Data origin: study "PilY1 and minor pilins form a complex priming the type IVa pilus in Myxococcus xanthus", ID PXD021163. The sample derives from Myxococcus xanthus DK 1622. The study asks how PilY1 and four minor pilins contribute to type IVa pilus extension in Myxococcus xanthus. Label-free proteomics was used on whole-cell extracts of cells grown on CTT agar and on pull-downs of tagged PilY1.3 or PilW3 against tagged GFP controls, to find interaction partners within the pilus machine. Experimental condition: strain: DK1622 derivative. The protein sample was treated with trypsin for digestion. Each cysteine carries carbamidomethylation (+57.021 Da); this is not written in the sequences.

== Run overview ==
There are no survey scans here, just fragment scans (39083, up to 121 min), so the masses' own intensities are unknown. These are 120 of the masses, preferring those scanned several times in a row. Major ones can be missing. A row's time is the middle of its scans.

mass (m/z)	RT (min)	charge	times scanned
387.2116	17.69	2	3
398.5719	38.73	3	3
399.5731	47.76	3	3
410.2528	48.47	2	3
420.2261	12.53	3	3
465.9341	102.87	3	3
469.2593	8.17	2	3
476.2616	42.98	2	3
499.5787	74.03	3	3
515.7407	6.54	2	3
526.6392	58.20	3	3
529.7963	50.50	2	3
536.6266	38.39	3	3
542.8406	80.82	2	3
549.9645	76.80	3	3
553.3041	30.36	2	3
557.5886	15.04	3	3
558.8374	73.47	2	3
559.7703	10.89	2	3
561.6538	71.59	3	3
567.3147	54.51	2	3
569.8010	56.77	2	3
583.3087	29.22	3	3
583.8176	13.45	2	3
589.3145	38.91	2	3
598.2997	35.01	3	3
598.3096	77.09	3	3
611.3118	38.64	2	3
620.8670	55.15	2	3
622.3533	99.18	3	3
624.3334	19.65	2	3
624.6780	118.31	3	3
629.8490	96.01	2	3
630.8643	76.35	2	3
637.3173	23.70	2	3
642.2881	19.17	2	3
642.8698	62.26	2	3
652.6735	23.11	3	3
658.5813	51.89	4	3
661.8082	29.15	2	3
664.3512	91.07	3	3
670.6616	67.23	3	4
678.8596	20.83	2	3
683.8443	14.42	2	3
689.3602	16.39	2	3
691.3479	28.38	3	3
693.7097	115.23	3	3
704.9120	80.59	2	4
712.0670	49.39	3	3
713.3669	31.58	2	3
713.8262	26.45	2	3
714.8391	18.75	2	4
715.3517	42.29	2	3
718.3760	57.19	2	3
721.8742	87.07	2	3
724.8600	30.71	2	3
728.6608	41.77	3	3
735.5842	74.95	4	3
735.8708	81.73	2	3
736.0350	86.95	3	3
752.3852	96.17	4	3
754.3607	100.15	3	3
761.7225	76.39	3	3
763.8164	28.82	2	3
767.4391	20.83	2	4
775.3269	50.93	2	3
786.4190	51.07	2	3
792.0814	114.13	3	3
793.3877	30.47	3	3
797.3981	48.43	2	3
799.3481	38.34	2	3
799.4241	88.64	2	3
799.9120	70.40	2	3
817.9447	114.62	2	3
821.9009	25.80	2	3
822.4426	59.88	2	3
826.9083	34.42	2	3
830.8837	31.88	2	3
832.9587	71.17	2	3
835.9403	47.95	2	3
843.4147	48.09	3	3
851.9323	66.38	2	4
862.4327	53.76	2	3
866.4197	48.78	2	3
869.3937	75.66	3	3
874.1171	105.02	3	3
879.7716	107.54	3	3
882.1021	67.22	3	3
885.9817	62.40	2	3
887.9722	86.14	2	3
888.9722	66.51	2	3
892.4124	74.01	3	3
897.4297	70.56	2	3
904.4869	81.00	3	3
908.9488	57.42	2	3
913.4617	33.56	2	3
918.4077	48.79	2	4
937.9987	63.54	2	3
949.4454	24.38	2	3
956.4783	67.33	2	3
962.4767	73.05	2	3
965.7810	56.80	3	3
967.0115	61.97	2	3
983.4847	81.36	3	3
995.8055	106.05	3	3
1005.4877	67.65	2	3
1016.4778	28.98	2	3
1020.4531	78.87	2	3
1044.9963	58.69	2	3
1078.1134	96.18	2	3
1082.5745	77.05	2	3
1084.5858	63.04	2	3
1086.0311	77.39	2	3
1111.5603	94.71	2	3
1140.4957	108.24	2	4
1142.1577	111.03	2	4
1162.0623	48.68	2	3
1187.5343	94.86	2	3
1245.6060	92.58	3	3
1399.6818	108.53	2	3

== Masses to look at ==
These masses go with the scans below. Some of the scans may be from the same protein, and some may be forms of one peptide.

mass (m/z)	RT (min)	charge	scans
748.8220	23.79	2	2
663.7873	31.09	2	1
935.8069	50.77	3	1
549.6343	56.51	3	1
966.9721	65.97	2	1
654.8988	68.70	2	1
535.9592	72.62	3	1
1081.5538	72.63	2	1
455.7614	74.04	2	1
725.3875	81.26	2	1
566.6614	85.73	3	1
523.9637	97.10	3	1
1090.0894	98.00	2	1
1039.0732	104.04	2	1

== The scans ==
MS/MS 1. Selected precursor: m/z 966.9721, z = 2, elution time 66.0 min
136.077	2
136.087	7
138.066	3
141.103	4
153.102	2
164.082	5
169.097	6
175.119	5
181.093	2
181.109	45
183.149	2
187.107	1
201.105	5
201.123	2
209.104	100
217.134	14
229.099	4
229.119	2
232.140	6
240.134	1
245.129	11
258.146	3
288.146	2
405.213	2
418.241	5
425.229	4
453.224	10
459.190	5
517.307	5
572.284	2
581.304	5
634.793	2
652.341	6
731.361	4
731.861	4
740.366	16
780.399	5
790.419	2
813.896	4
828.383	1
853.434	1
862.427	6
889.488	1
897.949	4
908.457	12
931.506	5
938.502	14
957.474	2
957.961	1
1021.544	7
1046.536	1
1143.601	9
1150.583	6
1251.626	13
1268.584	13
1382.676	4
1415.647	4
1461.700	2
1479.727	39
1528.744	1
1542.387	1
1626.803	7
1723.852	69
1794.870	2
Fragment annotation:
y1	175.119
y2	232.140
y4	418.241
y5	581.304
y6	652.341
y7	780.399
y8	908.457
y9	1021.544
y10	1150.583
y11	1251.626
y12	1382.676
y13	1479.727
y13++	740.366
y14	1626.803
y14++	813.896
y15	1723.852
y15++	862.427
y16	1794.870
y16++	897.949
b2	209.104
b4	453.224
y13-H2O++	731.361
b3-H2O	288.146
a2	181.109
a4	425.229
precursor-H2O++	957.474
precursor-NH3++	957.961
AP-CO internal	141.103
AP internal	169.097
SV internal	187.107
PM-CO internal	201.105
PF-CO internal	217.134
PM internal	229.099
PF internal	245.129
PMTE internal	459.190
imm. Y	136.077
y13-H2O++ isotope	731.861
Putative peptide: HAPFPMTEIQQAYSVGR isolated at M+1
Assignment confidence: 0.90
Source protein: Non-ribosomal peptide synthase/polyketide synthase (MXAN_4299, Q1D4E9)

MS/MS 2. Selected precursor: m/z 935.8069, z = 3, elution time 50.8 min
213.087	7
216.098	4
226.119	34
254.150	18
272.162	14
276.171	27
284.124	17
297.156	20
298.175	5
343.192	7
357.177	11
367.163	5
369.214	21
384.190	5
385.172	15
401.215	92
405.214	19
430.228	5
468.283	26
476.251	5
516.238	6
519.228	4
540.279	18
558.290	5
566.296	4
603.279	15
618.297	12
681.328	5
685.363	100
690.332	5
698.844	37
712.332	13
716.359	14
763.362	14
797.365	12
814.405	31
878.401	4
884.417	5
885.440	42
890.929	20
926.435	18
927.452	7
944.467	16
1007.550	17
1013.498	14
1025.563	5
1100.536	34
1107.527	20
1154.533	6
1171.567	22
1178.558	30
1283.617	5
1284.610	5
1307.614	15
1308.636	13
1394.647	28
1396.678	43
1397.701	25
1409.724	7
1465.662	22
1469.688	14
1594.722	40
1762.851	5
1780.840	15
Fragment annotation:
y7	685.363
y8	814.405
y9	885.440
y10	1013.498
y11	1100.536
y12	1171.567
y14	1396.678
y14++	698.844
y18	1780.840
y18++	890.929
b3	272.162
b4	343.192
b5	430.228
b6	558.290
b11	1025.563
b15	1409.724
y12-NH3	1154.533
y14-NH3++	690.332
y18-H2O	1762.851
b3-H2O	254.150
b6-H2O	540.279
b11-H2O	1007.550
PD internal	213.087
SQ internal	216.098
QP internal	226.119
PDA internal	284.124
PQA internal	297.156
PVT internal	298.175
GEAV internal	357.177
PVTA internal	369.214
ASQP internal	384.190
PDAT internal	385.172
PVTAV internal	468.283
Putative peptide: GTIASQPVTAVPDATPQASQAEPGGEAVR
Assignment confidence: 0.90
Source protein: Polyketide synthase type I (MXAN_3621, Q1D6B5)
Likely also present: FKEASEAYEVLSDPER, 2+, precursor 935.45. Ions: b2 276.171, y3 401.215, b3 405.214, b4 476.251, y4 516.238, y6 716.359, b7 763.362, y8 944.467, y9 1107.527, y11 1307.614, y12 1394.647, y14 1594.722

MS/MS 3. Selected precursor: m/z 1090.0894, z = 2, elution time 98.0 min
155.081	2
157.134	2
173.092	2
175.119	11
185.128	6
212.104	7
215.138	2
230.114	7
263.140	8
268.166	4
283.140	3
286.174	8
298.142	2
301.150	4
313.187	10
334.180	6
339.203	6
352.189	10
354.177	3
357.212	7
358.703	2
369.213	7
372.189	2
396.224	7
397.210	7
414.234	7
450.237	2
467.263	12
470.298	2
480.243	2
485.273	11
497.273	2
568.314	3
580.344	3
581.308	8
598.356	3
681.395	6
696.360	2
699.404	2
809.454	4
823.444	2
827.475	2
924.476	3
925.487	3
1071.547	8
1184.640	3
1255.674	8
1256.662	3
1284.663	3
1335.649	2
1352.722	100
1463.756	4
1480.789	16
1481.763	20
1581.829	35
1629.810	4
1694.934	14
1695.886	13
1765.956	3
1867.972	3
Fragment annotation:
y1	175.119
y5	581.308
y7	823.444
y8	924.476
y9	1071.547
y10	1184.640
y11	1255.674
y12	1352.722
y13	1480.789
y14	1581.829
y15	1694.934
y16	1765.956
b2	185.128
b3	313.187
b4	414.234
b5	485.273
b6	598.356
b7	699.404
b8	827.475
y13-NH3	1463.756
y17-NH3++	925.487
b4-H2O	396.224
b4-NH3	397.210
b5-H2O	467.263
b6-H2O	580.344
b7-H2O	681.395
b8-H2O	809.454
a2	157.134
TA-H2O internal	155.081
TA internal	173.092
QT-H2O internal	212.104
LT internal	215.138
QT internal	230.114
TAL-H2O internal	268.166
AQT-H2O internal	283.140
TAL internal	286.174
AQT internal	301.150
AQTA internal	372.189
Putative peptide: LAQTALTQPALFTLEYATAR
Assignment confidence: 0.99
Source protein: Polyketide synthase type I (MXAN_3621, Q1D6B5)

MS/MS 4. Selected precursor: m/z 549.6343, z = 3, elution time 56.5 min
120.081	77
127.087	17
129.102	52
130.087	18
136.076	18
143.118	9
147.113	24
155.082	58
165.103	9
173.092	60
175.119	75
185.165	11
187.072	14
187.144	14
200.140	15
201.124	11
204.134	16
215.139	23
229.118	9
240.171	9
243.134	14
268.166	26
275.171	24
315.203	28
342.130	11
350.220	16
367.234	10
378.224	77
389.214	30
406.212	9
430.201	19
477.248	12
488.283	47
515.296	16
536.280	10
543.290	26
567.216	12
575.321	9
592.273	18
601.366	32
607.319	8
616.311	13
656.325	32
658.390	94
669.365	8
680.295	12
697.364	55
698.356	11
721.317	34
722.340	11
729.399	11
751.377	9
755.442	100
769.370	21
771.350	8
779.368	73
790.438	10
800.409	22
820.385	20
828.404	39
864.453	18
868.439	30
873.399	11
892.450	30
Fragment annotation:
y1	175.119
y3	389.214
y4	488.283
y5	601.366
y6	658.390
y7	755.442
y7++	378.224
b3	350.220
b5	536.280
b6	607.319
b7	722.340
b8	779.368
b9	892.450
a2	185.165
a8	751.377
a9	864.453
GLP internal	268.166
PGLV internal	367.234
Putative peptide: LVHGEADGLPGLVVDR
Assignment confidence: 0.99
Source protein: RlmI-like PUA domain-containing protein (MXAN_5568, Q1D0W6)
Likely also present: GRSELPGMVEDAMAGK, 3+, precursor 549.93. Ions: y1 147.113, y2 204.134, y3 275.171, y4 406.212, b4 430.201, y5 477.248, b5 543.290, y6 592.273, b7 697.364, y7 721.317, y8 820.385, b8 828.404

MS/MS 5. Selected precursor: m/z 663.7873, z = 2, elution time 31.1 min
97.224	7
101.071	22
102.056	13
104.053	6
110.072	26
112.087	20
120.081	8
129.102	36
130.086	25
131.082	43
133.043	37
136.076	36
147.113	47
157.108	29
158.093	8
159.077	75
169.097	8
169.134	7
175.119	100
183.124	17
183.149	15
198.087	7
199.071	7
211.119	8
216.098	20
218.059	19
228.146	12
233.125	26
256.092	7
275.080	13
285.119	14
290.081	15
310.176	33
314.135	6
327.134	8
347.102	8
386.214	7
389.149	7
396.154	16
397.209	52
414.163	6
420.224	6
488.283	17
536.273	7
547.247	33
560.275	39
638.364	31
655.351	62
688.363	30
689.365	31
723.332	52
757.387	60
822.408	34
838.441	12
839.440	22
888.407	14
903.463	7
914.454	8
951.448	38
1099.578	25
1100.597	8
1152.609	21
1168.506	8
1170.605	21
Fragment annotation:
y1	147.113
y2	310.176
y3	397.209
y4	560.275
y5	723.332
y6	822.408
y7	951.448
y9	1168.506
b2	159.077
b3	216.098
y1-H2O	129.102
y1-NH3	130.086
b3-H2O	198.087
a2	131.082
GGC internal	275.080
GCE internal	347.102
CEV internal	389.149
imm. E	102.056
imm. C(cam)	133.043
imm. Y	136.076
Putative peptide: TGGCEVYYSYK
Assignment confidence: 0.99
Source protein: Decarboxylase, pyridoxal-dependent (MXAN_2358, Q1D9U5)
Likely also present: RAPVVDAELAER, 2+, precursor 663.36. Ions: y1 175.119, b2 228.146, y4 488.283, b6 638.364, y6 688.363, b8 838.441

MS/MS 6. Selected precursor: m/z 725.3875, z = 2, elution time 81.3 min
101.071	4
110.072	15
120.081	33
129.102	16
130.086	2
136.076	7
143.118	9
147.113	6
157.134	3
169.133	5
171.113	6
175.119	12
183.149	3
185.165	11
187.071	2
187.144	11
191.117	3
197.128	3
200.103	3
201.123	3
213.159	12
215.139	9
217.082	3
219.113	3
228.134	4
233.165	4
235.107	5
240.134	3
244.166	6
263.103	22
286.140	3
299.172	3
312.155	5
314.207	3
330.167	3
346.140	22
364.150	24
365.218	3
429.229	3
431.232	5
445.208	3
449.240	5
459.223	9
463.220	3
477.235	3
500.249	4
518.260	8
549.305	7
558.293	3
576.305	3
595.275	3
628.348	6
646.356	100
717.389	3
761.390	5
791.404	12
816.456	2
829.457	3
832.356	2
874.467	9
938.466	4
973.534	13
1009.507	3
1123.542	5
Fragment annotation:
y1	147.113
y3	365.218
y5	549.305
y6	646.356
y7	761.390
y8	874.467
y9	973.534
b2	263.103
b3	364.150
b4	477.235
b5	576.305
y1-H2O	129.102
y1-NH3	130.086
y2-NH3	201.123
y6-H2O	628.348
y8-NH3++	429.229
b3-H2O	346.140
b4-H2O	459.223
b5-H2O	558.293
a2	235.107
a4	449.240
IV-CO internal	185.165
TI-CO internal	187.144
FA-CO internal	191.117
TI-H2O internal	197.128
IV internal	213.159
TI internal	215.139
DT internal	217.082
FA internal	219.113
DTI-H2O internal	312.155
TIV internal	314.207
DTI internal	330.167
PPSFA internal	500.249
imm. F	120.081
Putative peptide: FDTIVLDPPSFAK
Assignment confidence: 0.99
Source protein: RlmI-like PUA domain-containing protein (MXAN_5568, Q1D0W6)

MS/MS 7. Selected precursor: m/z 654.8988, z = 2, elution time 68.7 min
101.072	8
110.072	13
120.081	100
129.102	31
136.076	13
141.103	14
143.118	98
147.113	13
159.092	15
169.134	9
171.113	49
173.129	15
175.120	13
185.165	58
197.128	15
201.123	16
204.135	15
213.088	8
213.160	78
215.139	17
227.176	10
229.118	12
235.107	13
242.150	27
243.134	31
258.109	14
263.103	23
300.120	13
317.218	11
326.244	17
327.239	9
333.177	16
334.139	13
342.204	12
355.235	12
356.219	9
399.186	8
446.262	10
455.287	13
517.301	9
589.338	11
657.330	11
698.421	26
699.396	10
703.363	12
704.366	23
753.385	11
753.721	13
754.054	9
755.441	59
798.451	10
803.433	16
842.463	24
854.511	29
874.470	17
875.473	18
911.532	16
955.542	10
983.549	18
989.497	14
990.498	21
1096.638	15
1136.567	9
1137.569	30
Fragment annotation:
y1	147.113
y2	204.135
y3	317.218
y7	698.421
y8	755.441
y9	854.511
y10	983.549
y11	1096.638
b2	213.160
b3	326.244
b4	455.287
y1-H2O	129.102
a2	185.165
LEV internal	342.204
LLE internal	356.219
imm. Q	101.072
Putative peptide: VLLEVGPGQVLGK
Assignment confidence: 0.99
Source protein: Polyketide synthase type I (MXAN_3621, Q1D6B5)
Likely also present: AVFDAVDAALGEK, 2+, precursor 653.34. Ions: b2 171.113, y3 333.177, y4 446.262, y5 517.301, y7 703.363

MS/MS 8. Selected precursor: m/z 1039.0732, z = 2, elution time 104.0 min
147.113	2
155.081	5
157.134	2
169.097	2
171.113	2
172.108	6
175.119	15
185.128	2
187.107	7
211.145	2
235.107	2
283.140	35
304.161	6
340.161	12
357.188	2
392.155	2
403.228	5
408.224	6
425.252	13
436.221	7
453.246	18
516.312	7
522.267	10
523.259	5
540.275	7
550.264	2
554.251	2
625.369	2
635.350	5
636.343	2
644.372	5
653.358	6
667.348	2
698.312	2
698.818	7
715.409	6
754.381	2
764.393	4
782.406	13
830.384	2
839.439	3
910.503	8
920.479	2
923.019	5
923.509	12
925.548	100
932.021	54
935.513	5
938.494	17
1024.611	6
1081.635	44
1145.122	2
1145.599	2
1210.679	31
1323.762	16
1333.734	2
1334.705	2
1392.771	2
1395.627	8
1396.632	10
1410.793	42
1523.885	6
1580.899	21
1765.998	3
Fragment annotation:
y1	175.119
y2	304.161
y3	403.228
y4	516.312
y5	644.372
y6	715.409
y8	925.548
y9	1024.611
y10	1081.635
y11	1210.679
y12	1323.762
y13	1410.793
y14	1523.885
y15	1580.899
y17	1765.998
y18++	932.021
b6	554.251
b7	667.348
b8	754.381
y13-H2O	1392.771
y18-H2O++	923.019
y18-NH3++	923.509
a2	187.107
PG internal	155.081
LA-CO internal	157.134
GL internal	171.113
LA internal	185.128
PL internal	211.145
PGQ internal	283.140
PGQG internal	340.161
PGQGL internal	453.246
PGQGLS internal	540.275
Putative peptide: DVPGQGLSLEGVPLAQLVER
Assignment confidence: 0.99
Source protein: Decarboxylase, pyridoxal-dependent (MXAN_2358, Q1D9U5)

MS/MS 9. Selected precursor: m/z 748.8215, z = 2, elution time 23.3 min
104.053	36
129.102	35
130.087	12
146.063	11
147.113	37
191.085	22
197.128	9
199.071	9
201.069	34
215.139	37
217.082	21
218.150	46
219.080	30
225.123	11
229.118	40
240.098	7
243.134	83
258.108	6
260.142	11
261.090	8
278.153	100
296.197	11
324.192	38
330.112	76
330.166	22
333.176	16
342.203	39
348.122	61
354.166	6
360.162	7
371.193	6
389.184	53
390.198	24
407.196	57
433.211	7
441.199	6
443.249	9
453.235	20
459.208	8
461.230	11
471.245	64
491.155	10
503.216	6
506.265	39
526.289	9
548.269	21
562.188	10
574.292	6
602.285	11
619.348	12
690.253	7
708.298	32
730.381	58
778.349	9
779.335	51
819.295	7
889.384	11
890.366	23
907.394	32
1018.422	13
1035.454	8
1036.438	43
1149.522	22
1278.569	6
Fragment annotation:
y8	907.394
y9	1036.438
y10	1149.522
y11	1278.569
b2	219.080
b3	348.122
y8-H2O	889.384
y8-NH3	890.366
y9-H2O	1018.422
b2-H2O	201.069
b3-H2O	330.112
a2	191.085
imm. M	104.053
Putative peptide: M[+15.9949]AELELACGSEDR
Assignment confidence: 0.90
Source protein: Iminophenyl-pyruvate dimer synthase VioB (BHS09_31000, A0AAE6KVD3)

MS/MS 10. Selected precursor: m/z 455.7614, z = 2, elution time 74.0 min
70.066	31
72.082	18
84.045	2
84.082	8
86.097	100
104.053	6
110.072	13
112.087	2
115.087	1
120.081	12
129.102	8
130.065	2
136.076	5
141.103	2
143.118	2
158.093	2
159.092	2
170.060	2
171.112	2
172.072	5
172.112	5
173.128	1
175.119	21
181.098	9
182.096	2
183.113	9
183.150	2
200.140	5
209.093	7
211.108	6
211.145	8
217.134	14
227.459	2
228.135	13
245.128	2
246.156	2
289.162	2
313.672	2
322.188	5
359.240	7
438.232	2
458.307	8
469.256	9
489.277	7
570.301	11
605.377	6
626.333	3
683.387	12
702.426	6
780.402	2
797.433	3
Fragment annotation:
y1	175.119
y2	322.188
y3	469.256
y4	570.301
y5	683.387
y6	797.433
b2	228.135
y1-NH3	158.093
y6-NH3	780.402
b2-NH3	211.108
a2	200.140
imm. L/I	86.097
imm. R-NH3	112.087
imm. F	120.081
Putative peptide: LNLTFFR
Assignment confidence: 0.99
Source protein: Decarboxylase, pyridoxal-dependent (MXAN_2358, Q1D9U5)

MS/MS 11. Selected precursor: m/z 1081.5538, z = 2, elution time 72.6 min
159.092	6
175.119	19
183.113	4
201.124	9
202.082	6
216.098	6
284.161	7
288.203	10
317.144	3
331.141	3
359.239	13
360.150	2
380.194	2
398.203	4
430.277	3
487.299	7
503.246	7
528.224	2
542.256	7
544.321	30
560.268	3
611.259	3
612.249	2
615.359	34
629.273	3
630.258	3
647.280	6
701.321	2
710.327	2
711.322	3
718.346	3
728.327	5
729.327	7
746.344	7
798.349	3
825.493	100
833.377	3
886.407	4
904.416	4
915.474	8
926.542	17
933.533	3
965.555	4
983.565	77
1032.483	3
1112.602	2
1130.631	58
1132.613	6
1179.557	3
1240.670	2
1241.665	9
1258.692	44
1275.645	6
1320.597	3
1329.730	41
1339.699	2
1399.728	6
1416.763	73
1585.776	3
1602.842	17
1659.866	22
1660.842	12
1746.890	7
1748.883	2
Fragment annotation:
y1	175.119
y2	288.203
y3	359.239
y4	430.277
y5	487.299
y6	544.321
y7	615.359
y9	825.493
y10	926.542
y11	983.565
y12	1130.631
y13	1258.692
y14	1329.730
y15	1416.763
y16	1602.842
y17	1659.866
y18	1746.890
b2	201.124
b5	503.246
b6	560.268
b7	746.344
b8	833.377
b9	904.416
b10	1032.483
y11-H2O	965.555
y13-H2O	1240.670
y13-NH3	1241.665
y15-NH3	1399.728
b2-H2O	183.113
b3-H2O	284.161
b4-H2O	398.203
b6-H2O	542.256
b7-NH3	729.327
b9-H2O	886.407
b13-NH3	1320.597
NS internal	202.082
TN internal	216.098
TTN internal	317.144
SGW internal	331.141
TNSG internal	360.150
imm. W	159.092
Putative peptide: VTTNSGWSAQFGTPIAGGAALR
Assignment confidence: 0.99
Source protein: Decarboxylase, pyridoxal-dependent (MXAN_2358, Q1D9U5)

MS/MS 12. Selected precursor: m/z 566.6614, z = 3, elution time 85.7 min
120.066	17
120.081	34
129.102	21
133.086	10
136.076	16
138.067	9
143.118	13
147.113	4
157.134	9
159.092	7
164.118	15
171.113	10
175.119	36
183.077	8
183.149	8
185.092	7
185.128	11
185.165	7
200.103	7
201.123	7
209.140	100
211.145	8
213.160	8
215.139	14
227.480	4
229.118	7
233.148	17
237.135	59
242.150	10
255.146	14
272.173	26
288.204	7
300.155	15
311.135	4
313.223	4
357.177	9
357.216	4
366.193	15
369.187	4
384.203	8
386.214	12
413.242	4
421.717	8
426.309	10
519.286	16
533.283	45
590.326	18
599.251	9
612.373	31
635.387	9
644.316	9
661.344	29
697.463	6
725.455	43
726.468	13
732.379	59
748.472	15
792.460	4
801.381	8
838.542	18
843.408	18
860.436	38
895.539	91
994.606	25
Fragment annotation:
y1	175.119
y2	272.173
y3	386.214
y4	533.283
y5	661.344
y6	732.379
y7	860.436
b3	313.223
b4	426.309
b6	612.373
b7	725.455
b8	838.542
y2-NH3	255.146
y3-NH3	369.187
y5-NH3	644.316
y7-NH3	843.408
a7	697.463
IAD internal	300.155
LIAD internal	413.242
imm. F	120.081
Putative peptide: KALIADLLQAQFNPR
Assignment confidence: 0.99
Source protein: RlmI-like PUA domain-containing protein (MXAN_5568, Q1D0W6)

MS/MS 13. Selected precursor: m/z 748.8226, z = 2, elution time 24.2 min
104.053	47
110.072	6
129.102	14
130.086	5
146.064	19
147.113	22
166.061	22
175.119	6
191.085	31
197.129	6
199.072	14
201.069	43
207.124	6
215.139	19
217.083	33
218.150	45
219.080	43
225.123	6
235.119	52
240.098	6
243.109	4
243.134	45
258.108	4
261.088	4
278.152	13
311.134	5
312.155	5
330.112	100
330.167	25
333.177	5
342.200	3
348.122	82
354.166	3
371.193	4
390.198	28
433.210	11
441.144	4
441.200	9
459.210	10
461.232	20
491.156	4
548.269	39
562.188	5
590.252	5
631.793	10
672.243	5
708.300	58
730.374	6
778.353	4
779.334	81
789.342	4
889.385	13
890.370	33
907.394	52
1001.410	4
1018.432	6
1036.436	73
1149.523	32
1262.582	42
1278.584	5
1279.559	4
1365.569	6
The same precursor as scan 9. The peaks in common include that scan's b2, b3, y8, y9 and y10.
Fragment annotation:
y1	175.119
y8	907.394
y9	1036.436
y10	1149.523
b2	219.080
b3	348.122
b5	590.252
y8-H2O	889.385
y8-NH3	890.370
y9-H2O	1018.432
b2-H2O	201.069
b3-H2O	330.112
a2	191.085
SE-H2O internal	199.072
EL-CO internal	215.139
SE internal	217.083
EL-H2O internal	225.123
EL internal	243.134
imm. M	104.053
Putative peptide: M[+15.9949]AELELACGSEDR
Assignment confidence: 0.90
Source protein: Iminophenyl-pyruvate dimer synthase VioB (BHS09_31000, A0AAE6KVD3)

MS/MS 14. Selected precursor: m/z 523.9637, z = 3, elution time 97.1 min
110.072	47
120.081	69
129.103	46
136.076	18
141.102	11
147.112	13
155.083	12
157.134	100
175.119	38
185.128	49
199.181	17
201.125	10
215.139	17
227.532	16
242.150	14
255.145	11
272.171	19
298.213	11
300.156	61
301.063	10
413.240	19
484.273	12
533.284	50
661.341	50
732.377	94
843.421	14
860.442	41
Relative to scan 12, the neutral mass is about 128.09 Da lighter. Recurring here: that scan's y1, y2, y4, y5, y6 and y7. Moved by the same mass: scan 12's b3 to 185.128 (b2 here), b4 to 298.213 (b3 here), b6 to 484.273 (b5 here).
Fragment annotation:
y1	175.119
y2	272.171
y4	533.284
y5	661.341
y6	732.377
y7	860.442
b2	185.128
b3	298.213
b5	484.273
y2-NH3	255.145
a2	157.134
LQ internal	242.150
IAD internal	300.156
LIAD internal	413.240
imm. F	120.081
Putative peptide: ALIADLLQAQFNPR
Assignment confidence: 0.99
Source protein: RlmI-like PUA domain-containing protein (MXAN_5568, Q1D0W6)

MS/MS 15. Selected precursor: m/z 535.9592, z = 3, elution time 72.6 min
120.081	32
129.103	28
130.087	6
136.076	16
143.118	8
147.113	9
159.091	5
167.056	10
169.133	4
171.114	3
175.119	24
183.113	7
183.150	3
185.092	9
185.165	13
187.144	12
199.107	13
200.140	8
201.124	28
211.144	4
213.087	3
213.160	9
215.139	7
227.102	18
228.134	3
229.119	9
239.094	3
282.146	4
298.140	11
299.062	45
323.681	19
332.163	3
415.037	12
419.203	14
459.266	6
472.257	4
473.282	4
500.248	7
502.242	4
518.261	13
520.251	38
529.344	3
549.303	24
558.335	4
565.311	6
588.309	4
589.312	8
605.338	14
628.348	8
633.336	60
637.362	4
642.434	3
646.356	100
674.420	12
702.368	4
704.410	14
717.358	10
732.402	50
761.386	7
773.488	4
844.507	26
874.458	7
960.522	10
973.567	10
Against scan 6, this peptide measures about 156.10 Da heavier. Recurring here: that scan's y1, y5, y6, y7 and y8. Shifted by that mass: scan 6's b2 to 419.203 (b3 here), b3 to 520.251 (b4 here), b4 to 633.336 (b5 here), b5 to 732.402 (b6 here).
Fragment annotation:
y1	147.113
y3++	183.113
y5	549.303
y6	646.356
y6++	323.681
y7	761.386
y8	874.458
b3	419.203
b4	520.251
b5	633.336
b6	732.402
b8	960.522
y1-H2O	129.103
y1-NH3	130.087
y2-H2O	200.140
y2-NH3	201.124
y6-H2O	628.348
b4-H2O	502.242
a5	605.338
a6	704.410
PS internal	185.092
IV-CO internal	185.165
TI-CO internal	187.144
DP internal	213.087
IV internal	213.160
TI internal	215.139
LD internal	229.119
PPS internal	282.146
PPSFA internal	500.248
imm. F	120.081
Putative peptide: RFDTIVLDPPSFAK
Assignment confidence: 0.99
Source protein: RlmI-like PUA domain-containing protein (MXAN_5568, Q1D0W6)

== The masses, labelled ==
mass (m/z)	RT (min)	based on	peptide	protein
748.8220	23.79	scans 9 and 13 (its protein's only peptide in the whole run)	M[+15.9949]AELELACGSEDR	Iminophenyl-pyruvate dimer synthase VioB (A0AAE6KVD3) (rests on one peptide)
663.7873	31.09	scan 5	TGGCEVYYSYK	Decarboxylase, pyridoxal-dependent (Q1D9U5)
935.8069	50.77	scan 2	GTIASQPVTAVPDATPQASQAEPGGEAVR	Polyketide synthase type I (Q1D6B5)
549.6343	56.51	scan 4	LVHGEADGLPGLVVDR	RlmI-like PUA domain-containing protein (Q1D0W6)
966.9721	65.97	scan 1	HAPFPMTEIQQAYSVGR isolated at M+1	Non-ribosomal peptide synthase/polyketide synthase (Q1D4E9)
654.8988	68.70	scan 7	VLLEVGPGQVLGK	Polyketide synthase type I (Q1D6B5)
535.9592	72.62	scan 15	RFDTIVLDPPSFAK	RlmI-like PUA domain-containing protein (Q1D0W6)
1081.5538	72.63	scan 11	VTTNSGWSAQFGTPIAGGAALR	Decarboxylase, pyridoxal-dependent (Q1D9U5)
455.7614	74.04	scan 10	LNLTFFR	Decarboxylase, pyridoxal-dependent (Q1D9U5)
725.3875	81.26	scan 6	FDTIVLDPPSFAK	RlmI-like PUA domain-containing protein (Q1D0W6)
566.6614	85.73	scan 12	KALIADLLQAQFNPR	RlmI-like PUA domain-containing protein (Q1D0W6)
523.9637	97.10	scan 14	ALIADLLQAQFNPR	RlmI-like PUA domain-containing protein (Q1D0W6)
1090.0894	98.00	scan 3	LAQTALTQPALFTLEYATAR	Polyketide synthase type I (Q1D6B5)
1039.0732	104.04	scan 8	DVPGQGLSLEGVPLAQLVER	Decarboxylase, pyridoxal-dependent (Q1D9U5)

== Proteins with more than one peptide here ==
- Scans 2, 3 and 7: 3 peptides of Polyketide synthase type I (MXAN_3621, Q1D6B5). These scans cover residues 631-650, 839-851 and 938-966 of its 1096 residues.
- Scans 4, 6, 12, 14 and 15: 5 peptides of RlmI-like PUA domain-containing protein (MXAN_5568, Q1D0W6). These scans cover residues 96-111, 129-143 and 280-293 of its 383 residues.
- Scans 5, 8, 10 and 11: 4 peptides of Decarboxylase, pyridoxal-dependent (MXAN_2358, Q1D9U5). These scans cover residues 43-62, 90-100, 190-211 and 287-293 of its 480 residues.